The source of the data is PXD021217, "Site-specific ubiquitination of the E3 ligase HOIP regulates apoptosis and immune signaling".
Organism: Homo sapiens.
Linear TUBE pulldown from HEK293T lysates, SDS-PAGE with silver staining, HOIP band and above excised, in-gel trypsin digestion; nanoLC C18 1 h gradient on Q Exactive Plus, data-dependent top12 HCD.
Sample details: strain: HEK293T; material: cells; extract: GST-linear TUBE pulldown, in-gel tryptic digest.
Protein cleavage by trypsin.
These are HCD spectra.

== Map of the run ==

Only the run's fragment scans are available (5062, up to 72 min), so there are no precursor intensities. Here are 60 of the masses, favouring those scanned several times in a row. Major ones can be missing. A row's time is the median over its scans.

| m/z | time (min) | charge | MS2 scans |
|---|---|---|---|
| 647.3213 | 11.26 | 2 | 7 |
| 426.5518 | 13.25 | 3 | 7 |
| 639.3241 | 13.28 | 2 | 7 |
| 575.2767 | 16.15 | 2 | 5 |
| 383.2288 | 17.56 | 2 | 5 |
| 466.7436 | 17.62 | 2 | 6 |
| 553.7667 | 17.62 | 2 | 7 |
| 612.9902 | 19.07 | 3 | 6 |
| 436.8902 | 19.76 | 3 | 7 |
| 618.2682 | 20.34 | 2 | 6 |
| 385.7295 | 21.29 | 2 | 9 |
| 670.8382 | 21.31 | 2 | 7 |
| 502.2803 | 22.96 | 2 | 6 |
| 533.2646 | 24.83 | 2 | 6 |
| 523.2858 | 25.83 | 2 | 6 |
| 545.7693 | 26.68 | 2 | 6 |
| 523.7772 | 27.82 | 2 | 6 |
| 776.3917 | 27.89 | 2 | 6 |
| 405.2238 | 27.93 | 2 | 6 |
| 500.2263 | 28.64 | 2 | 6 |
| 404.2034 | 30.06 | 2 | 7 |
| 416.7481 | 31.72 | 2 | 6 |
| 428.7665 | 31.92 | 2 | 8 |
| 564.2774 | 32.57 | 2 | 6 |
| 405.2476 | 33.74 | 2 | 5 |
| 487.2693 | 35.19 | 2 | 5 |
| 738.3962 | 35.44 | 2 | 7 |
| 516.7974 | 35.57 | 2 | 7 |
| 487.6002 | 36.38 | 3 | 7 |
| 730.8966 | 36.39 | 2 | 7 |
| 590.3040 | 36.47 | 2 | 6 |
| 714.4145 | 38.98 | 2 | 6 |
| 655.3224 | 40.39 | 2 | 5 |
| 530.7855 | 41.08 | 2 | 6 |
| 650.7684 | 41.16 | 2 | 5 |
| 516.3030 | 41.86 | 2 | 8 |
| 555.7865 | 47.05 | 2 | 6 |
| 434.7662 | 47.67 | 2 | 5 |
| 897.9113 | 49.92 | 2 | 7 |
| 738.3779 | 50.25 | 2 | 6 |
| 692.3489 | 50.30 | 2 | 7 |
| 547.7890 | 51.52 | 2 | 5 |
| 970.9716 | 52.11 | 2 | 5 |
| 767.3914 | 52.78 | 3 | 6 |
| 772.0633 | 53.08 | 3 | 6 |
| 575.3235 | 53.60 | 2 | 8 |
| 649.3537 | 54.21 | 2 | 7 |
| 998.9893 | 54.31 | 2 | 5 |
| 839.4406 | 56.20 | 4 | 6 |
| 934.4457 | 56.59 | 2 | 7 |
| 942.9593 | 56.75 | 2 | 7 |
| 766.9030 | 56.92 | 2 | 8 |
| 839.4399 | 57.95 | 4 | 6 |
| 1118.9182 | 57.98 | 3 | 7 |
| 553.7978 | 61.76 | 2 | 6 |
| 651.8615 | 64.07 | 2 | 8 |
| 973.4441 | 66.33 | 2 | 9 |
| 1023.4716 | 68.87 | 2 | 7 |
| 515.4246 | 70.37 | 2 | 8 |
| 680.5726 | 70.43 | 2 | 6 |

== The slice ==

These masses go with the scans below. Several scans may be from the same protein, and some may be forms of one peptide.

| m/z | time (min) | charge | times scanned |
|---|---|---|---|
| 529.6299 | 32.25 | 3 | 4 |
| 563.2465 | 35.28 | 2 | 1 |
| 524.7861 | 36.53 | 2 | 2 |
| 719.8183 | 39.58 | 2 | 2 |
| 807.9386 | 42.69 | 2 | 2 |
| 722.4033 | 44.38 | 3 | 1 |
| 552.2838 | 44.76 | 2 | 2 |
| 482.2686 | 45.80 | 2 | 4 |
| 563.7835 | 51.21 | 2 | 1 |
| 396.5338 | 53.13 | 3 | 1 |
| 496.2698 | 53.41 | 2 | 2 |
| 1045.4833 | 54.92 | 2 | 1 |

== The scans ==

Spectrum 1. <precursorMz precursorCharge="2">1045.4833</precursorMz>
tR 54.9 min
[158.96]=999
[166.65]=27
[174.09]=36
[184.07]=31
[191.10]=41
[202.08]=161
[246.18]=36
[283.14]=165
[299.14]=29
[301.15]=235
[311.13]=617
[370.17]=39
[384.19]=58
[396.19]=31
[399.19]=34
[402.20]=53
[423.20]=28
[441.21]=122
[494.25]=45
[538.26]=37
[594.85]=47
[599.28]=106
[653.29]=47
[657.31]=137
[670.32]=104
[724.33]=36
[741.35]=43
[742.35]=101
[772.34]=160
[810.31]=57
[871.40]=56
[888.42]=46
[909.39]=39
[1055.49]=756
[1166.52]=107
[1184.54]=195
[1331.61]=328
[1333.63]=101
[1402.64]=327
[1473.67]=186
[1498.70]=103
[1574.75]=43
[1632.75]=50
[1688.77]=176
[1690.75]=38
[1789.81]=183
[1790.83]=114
Proposed peptide: NSVTGGTAAFEPSVDYC[+45.9877]VVK
Match confidence: 0.90
From: Multifunctional protein CAD (CAD, P27708)
Peaks accounted for: 1055.49 y9; 1331.61 y11; 1402.64 y12; 301.15 b3; 1184.54 y10; 1473.67 y13; 1789.81 y17; 1688.77 y16; 283.14 b3-H2O; 202.08 b2; 772.34 y6; 657.31 y5; 441.21 b5-H2O; 1166.52 y10-H2O; 599.28 b7-H2O; 670.32 b8-H2O; 742.35 b9-NH3; 384.19 b4-H2O; 871.40 y7; 402.20 b4; 888.42 b10-H2O; 494.25 y4; 741.35 b9-H2O; 1574.75 y14; 174.09 a2; 246.18 y2; 399.19 internal PSVD; 184.07 b2-H2O

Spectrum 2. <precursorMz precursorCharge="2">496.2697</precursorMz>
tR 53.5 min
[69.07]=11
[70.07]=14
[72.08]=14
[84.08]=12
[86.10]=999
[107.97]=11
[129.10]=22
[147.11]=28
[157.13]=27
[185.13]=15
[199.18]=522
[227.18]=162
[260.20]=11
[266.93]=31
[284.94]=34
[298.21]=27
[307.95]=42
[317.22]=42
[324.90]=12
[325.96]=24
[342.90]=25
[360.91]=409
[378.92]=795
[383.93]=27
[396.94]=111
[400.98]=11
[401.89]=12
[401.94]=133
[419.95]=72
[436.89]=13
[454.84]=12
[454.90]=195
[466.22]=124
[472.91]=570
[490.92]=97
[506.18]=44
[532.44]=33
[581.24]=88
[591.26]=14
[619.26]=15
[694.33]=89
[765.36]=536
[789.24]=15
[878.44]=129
Proposed peptide: ILALDC[+45.9877]GLK
Match confidence: 0.90
From: Multifunctional protein CAD (CAD, P27708)
Peaks accounted for: 86.10 immonium L/I; 765.36 y7; 199.18 a2; 227.18 b2; 878.44 y8; 466.22 y4; 694.33 y6; 581.24 y5; 317.22 y3; 147.11 y1; 157.13 internal LA-CO; 298.21 b3; 129.10 y1-H2O; 185.13 internal LA; 84.08 immonium K-NH3; 260.20 y2

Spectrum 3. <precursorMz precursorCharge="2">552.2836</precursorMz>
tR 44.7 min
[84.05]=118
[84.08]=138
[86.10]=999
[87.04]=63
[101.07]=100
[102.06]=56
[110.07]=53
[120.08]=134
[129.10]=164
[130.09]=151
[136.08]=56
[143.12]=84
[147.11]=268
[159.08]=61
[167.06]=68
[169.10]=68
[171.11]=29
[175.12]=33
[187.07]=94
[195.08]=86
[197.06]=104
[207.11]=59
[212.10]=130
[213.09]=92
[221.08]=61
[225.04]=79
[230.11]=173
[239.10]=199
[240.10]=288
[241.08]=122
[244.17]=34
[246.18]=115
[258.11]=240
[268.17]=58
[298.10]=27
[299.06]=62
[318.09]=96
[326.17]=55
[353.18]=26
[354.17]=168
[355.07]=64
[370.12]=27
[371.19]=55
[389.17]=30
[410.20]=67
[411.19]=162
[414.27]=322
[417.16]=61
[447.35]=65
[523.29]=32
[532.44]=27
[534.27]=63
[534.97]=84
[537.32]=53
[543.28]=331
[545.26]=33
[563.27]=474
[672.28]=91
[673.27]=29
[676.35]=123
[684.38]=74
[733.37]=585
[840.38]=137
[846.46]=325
Proposed peptide: QELGIC[+45.9877]PAVK
Match confidence: 0.90
From: Multifunctional protein CAD (CAD, P27708)
Peaks accounted for: 86.10 immonium L/I; 733.37 y7; 563.27 y5; 543.28 precursor-H2O++; 846.46 y8; 414.27 y4; 240.10 b2-H2O; 147.11 y1; 258.11 b2; 230.11 a2; 354.17 b3-NH3; 129.10 y1-H2O; 411.19 b4-NH3; 130.09 y1-NH3; 84.08 immonium K-NH3; 840.38 b8-H2O; 676.35 y6; 241.08 b2-NH3; 84.05 immonium E-H2O; 246.18 y2; 101.07 a1; 318.09 internal C[+45.9877]PA; 672.28 b6-H2O; 143.12 internal LG-CO; 169.10 internal PA; 410.20 b4-H2O; 417.16 internal GIC[+45.9877]P; 268.17 internal PAV; 102.06 immonium E; 371.19 b3; 523.29 b5-H2O; 171.11 internal LG; 673.27 b6-NH3; 353.18 b3-H2O

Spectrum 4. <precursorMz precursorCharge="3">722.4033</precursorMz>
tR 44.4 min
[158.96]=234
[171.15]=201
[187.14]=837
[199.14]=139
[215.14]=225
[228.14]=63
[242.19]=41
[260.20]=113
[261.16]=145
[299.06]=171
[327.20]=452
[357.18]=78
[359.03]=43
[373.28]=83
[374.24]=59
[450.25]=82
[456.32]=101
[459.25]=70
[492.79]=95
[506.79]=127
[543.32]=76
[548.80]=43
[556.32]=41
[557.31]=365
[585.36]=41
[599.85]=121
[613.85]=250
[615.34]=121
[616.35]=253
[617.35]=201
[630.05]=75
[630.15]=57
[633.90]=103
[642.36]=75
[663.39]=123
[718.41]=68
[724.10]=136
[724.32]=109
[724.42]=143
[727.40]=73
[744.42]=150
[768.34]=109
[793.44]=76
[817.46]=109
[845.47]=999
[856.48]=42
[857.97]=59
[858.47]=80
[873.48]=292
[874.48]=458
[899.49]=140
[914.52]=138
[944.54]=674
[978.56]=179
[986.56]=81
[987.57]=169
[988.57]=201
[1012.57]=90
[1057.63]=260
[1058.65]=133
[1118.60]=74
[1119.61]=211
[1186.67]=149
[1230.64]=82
Proposed peptide: none found

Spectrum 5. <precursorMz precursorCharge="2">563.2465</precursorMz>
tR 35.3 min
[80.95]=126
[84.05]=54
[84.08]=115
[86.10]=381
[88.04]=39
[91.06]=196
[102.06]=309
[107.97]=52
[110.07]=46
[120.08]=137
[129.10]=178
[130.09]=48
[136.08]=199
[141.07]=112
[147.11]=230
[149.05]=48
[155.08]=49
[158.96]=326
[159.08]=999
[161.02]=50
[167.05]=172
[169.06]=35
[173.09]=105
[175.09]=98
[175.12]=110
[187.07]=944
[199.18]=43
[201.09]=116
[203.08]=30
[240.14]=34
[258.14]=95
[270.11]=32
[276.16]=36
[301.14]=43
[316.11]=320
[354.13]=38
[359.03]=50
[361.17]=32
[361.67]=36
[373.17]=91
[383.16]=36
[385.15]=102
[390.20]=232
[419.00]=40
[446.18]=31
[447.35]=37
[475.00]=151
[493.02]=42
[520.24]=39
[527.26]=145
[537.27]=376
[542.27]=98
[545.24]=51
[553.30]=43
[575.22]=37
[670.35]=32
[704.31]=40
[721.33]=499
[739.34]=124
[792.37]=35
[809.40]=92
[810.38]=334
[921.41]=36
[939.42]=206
Proposed peptide: unknown

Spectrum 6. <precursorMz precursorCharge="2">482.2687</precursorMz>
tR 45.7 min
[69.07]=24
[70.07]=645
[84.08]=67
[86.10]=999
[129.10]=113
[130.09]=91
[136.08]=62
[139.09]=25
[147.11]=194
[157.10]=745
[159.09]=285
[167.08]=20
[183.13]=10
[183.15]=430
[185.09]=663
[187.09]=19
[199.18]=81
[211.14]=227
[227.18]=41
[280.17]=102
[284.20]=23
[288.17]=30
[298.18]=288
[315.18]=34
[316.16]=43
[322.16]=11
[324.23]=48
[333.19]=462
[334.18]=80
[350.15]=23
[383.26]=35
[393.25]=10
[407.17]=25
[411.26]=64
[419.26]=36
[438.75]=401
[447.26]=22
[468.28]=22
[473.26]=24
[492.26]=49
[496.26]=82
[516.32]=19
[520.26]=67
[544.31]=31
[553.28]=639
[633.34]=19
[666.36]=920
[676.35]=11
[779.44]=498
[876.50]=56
Proposed peptide: SPILGYWK
Match confidence: 0.99
From: Glutathione S-transferase class-mu 26 kDa isozyme (P08515, Schistosoma japonicum)
Peaks accounted for: 86.10 immonium L/I; 666.36 y5; 157.10 a2; 185.09 b2; 70.07 immonium P; 553.28 y4; 779.44 y6; 333.19 y2; 183.15 internal PI-CO; 438.75 y7++; 298.18 b3; 159.09 immonium W; 211.14 internal PI; 147.11 y1; 129.10 y1-H2O; 280.17 b3-H2O; 130.09 y1-NH3; 496.26 y3; 199.18 internal IL-CO; 334.18 internal LGY; 520.26 internal LGYW; 84.08 immonium K-NH3; 411.26 b4; 136.08 immonium Y; 876.50 y7; 324.23 internal PIL; 316.16 y2-NH3; 227.18 internal IL; 383.26 a4; 315.18 y2-H2O; 544.31 internal PILGY; 407.17 internal GYW; 473.26 precursor-H2O++; 284.20 internal ILG; 350.15 internal YW; 468.28 b5; 447.26 internal ILGY; 167.08 b2-H2O; 322.16 internal YW-CO; 393.25 b4-H2O

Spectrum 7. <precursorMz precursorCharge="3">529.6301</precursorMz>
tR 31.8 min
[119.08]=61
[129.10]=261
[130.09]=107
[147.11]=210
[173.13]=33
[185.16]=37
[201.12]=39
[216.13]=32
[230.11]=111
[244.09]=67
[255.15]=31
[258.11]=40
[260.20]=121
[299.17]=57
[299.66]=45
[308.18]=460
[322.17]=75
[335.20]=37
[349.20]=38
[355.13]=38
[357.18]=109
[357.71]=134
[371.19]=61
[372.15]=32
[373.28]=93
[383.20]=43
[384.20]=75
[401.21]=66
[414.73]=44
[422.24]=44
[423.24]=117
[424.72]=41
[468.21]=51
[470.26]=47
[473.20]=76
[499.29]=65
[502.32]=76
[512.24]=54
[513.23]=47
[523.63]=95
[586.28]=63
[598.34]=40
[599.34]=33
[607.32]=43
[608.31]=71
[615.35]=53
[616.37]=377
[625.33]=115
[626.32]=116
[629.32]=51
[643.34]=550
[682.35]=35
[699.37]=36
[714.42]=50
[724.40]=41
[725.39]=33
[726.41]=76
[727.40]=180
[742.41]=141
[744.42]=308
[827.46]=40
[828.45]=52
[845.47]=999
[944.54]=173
Proposed peptide: KENKELTLENQIK
Match confidence: 0.90
From: Probable JmjC domain-containing histone demethylation protein 2C (JMJD1C, Q15652)
Peaks accounted for: 845.47 y7; 744.42 y6; 129.10 y1-H2O; 147.11 y1; 727.40 y6-NH3; 742.41 b6; 260.20 y2; 423.24 y7++; 357.18 internal LEN; 130.09 y1-NH3; 523.63 precursor-H2O+++; 726.41 y6-H2O; 828.45 y7-NH3; 629.32 b5; 714.42 a6; 470.26 b8-NH3++; 414.73 y7-NH3++; 724.40 b6-H2O; 827.46 y7-H2O; 599.34 y10-H2O++; 725.39 b6-NH3; 372.15 internal ENQ

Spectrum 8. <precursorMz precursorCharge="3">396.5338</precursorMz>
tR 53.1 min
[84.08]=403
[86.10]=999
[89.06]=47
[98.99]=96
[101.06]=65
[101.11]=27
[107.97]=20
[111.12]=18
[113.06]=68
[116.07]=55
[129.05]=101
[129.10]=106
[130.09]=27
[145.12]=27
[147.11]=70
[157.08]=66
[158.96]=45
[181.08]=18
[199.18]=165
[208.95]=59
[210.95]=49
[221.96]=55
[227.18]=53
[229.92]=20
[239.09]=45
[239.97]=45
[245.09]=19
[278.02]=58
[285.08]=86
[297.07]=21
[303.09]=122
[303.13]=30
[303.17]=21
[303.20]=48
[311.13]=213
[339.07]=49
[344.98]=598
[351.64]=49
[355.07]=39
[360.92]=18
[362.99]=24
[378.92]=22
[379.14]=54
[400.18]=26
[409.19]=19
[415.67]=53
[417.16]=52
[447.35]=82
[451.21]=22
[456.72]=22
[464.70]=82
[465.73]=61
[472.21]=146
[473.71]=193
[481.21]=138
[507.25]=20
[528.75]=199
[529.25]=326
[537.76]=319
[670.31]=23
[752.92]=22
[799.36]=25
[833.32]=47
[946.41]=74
Proposed peptide: LLLEYLEEK + a calcium ion in place of two protons (+37.947 Da) (site open)
Match confidence: 0.90
From: Glutathione S-transferase class-mu 26 kDa isozyme (P08515, Schistosoma japonicum)
Peaks accounted for: 86.10 immonium L/I; 84.08 immonium K-NH3; 529.25 y8-NH3++; 537.76 y8++; 528.75 y8-H2O++; 199.18 a2; 472.21 y7-H2O++; 481.21 y7++; 129.10 y1-H2O; 147.11 y1; 227.18 b2; 415.67 y6-H2O++; 130.09 y1-NH3; 101.11 immonium K; 670.31 b5; 507.25 b4

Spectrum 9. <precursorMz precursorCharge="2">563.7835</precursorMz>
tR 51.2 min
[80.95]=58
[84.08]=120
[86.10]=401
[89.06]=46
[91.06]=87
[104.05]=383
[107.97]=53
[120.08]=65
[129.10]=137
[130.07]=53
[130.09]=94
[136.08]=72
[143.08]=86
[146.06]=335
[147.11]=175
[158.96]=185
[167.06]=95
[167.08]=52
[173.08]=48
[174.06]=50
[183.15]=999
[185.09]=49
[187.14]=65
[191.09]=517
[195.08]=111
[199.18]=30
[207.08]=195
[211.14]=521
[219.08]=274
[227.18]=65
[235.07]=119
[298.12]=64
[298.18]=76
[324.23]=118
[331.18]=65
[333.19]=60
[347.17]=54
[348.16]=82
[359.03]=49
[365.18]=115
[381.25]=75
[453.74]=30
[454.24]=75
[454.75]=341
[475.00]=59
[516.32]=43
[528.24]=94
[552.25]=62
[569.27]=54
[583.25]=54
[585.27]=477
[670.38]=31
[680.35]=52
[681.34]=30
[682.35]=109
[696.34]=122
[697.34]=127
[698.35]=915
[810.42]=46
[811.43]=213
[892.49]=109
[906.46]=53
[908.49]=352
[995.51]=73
Proposed peptide: MSPILGYW(diox)K
Match confidence: 0.90
From: Glutathione S-transferase class-mu 26 kDa isozyme (P08515, Schistosoma japonicum)
Peaks accounted for: 183.15 internal PI-CO; 698.35 y5; 211.14 internal PI; 191.09 a2; 585.27 y4; 86.10 immonium L/I; 104.05 immonium M; 908.49 y7; 454.75 y7++; 219.08 b2; 811.43 y6; 147.11 y1; 129.10 y1-H2O; 84.08 immonium K-NH3; 324.23 internal PIL; 365.18 y2; 528.24 y3; 130.09 y1-NH3; 348.16 y2-NH3; 298.18 internal SPI; 381.25 internal PILG; 995.51 y8; 136.08 immonium Y; 227.18 internal IL; 298.12 b3-H2O; 552.25 internal LGYW(diox); 347.17 y2-H2O; 167.08 internal SP-H2O; 185.09 internal SP; 199.18 internal IL-CO

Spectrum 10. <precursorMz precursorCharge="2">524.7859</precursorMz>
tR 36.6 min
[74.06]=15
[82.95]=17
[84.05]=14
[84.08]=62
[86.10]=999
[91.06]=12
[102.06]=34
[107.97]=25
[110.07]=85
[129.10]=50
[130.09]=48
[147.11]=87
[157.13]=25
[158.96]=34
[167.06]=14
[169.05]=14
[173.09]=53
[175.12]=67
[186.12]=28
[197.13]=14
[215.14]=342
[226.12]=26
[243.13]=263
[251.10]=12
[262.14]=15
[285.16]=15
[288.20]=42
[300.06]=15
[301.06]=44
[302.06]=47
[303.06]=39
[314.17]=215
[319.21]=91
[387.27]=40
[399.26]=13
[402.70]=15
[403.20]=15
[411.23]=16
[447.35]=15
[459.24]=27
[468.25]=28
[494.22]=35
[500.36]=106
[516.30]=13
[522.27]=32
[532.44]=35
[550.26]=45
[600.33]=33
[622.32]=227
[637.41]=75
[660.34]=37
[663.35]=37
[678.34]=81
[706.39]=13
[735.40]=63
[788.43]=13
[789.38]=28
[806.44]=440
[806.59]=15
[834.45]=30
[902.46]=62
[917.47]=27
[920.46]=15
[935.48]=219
Proposed peptide: IEAIPQIDK + a sodium ion in place of a proton (+21.982 Da) (site open)
Match confidence: 0.90
From: Glutathione S-transferase class-mu 26 kDa isozyme (P08515, Schistosoma japonicum)
Peaks accounted for: 86.10 immonium L/I; 806.44 y7; 215.14 a2; 243.13 b2; 622.32 y5; 935.48 y8; 314.17 b3; 147.11 y1; 735.40 y6; 84.08 immonium K-NH3; 902.46 b8; 129.10 y1-H2O; 130.09 y1-NH3; 102.06 immonium E; 468.25 y8++; 459.24 y8-H2O++; 917.47 y8-H2O; 226.12 internal PQ; 84.05 immonium E-H2O; 788.43 y7-H2O; 251.10 internal ID(na)

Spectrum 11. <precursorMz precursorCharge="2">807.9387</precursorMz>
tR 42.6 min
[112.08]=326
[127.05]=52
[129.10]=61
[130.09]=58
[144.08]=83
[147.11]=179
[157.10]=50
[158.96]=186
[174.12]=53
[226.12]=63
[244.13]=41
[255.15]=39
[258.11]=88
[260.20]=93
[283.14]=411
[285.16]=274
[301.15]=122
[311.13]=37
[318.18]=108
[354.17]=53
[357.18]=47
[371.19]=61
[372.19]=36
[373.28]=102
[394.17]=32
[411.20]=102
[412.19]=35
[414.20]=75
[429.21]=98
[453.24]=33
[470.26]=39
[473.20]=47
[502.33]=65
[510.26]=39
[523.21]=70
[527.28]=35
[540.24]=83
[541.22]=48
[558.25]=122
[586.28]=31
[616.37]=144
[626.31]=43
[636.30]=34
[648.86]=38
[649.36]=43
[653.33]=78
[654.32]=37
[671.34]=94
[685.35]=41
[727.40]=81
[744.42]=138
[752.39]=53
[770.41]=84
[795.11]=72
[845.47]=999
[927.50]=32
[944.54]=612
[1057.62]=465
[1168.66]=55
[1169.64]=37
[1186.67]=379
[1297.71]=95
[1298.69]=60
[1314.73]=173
Proposed peptide: KENK(fo)ELTLENQIK
Match confidence: 0.35
Other candidates: none of these 0.65
From: Probable JmjC domain-containing histone demethylation protein 2C (JMJD1C, Q15652), if the peptide is right
Peaks accounted for: 845.47 y7; 147.11 y1; 744.42 y6; 260.20 y2; 770.41 b6; 727.40 y6-NH3; 129.10 y1-H2O; 130.09 y1-NH3; 752.39 b6-H2O; 357.18 internal LEN; 372.19 b3

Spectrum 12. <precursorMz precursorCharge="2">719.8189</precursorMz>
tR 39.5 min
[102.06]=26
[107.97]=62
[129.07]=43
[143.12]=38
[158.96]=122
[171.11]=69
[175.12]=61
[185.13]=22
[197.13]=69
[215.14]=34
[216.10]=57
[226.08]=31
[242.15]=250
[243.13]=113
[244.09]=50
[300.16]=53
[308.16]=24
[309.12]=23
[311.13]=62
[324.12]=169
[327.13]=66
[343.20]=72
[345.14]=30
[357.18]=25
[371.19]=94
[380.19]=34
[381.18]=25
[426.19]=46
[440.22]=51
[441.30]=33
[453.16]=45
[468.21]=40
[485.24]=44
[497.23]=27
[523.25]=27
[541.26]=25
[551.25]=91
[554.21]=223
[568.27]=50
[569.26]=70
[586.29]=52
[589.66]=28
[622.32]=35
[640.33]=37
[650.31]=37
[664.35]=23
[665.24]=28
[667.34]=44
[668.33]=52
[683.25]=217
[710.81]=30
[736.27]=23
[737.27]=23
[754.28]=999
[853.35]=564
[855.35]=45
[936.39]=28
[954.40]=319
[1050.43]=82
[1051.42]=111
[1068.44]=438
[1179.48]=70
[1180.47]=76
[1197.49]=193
Proposed peptide: AGLENTVAETEC[+45.9877]R
Match confidence: 0.90
From: Keratin, type I cytoskeletal 13 (KRT13, P13646) (or a close relative), a common contaminant
Peaks accounted for: 754.28 y6; 853.35 y7; 1068.44 y9; 954.40 y8; 242.15 b3; 554.21 y4; 683.25 y5; 1197.49 y10; 324.12 y2; 243.13 internal LE; 1051.42 y9-NH3; 371.19 b4; 1050.43 y9-H2O; 1180.47 y10-NH3; 343.20 a4; 569.26 b6-NH3; 1179.48 y10-H2O; 171.11 internal GL; 327.13 internal ENT-H2O; 175.12 y1; 216.10 internal NT; 300.16 internal GLE; 586.29 b6; 668.33 b7-NH3; 244.09 internal EN; 568.27 b6-H2O; 453.16 y3; 667.34 b7-H2O; 485.24 b5; 129.07 b2; 468.21 b5-NH3; 143.12 internal GL-CO; 215.14 internal LE-CO; 226.08 internal EN-H2O; 345.14 internal ENT; 710.81 precursor-H2O++; 665.24 y5-H2O; 936.39 y8-H2O; 102.06 immonium E; 357.18 internal LEN; 736.27 y6-H2O

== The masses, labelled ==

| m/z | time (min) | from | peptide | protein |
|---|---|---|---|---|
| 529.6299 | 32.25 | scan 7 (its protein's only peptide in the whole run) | KENKELTLENQIK | JMJD1C (rests on one peptide) |
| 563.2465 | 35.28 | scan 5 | no label | - |
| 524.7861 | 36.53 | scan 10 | IEAIPQIDK with a sodium ion in place of a proton (+21.982 Da) (unlocalised) | Glutathione S-transferase class-mu 26 kDa isozyme (P08515) |
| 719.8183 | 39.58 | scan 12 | AGLENTVAETEC[+45.9877]R | KRT13 (or a close relative), a contaminant |
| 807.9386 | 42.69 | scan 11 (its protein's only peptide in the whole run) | KENK(fo)ELTLENQIK (only a guess) | JMJD1C, if the peptide is right (rests on one peptide) |
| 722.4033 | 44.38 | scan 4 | no label | - |
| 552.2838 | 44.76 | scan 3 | QELGIC[+45.9877]PAVK | CAD |
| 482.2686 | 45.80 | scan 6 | SPILGYWK | Glutathione S-transferase class-mu 26 kDa isozyme (P08515) |
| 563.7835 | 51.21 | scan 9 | MSPILGYW(diox)K | Glutathione S-transferase class-mu 26 kDa isozyme (P08515) |
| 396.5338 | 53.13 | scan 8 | LLLEYLEEK with a calcium ion in place of two protons (+37.947 Da) (unlocalised) | Glutathione S-transferase class-mu 26 kDa isozyme (P08515) |
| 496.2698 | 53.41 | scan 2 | ILALDC[+45.9877]GLK | CAD |
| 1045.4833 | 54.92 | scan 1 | NSVTGGTAAFEPSVDYC[+45.9877]VVK | CAD |

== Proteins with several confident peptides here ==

- Scans 1, 2 and 3: 3 peptides of Multifunctional protein CAD (CAD, P27708). These scans cover residues 178-186, 720-739 and 892-901 of its 2225 residues.
- Scans 6, 8, 9 and 10: 4 peptides of Glutathione S-transferase class-mu 26 kDa isozyme (P08515, Schistosoma japonicum). These scans cover residues 1-9, 19-27 and 183-191 of its 218 residues.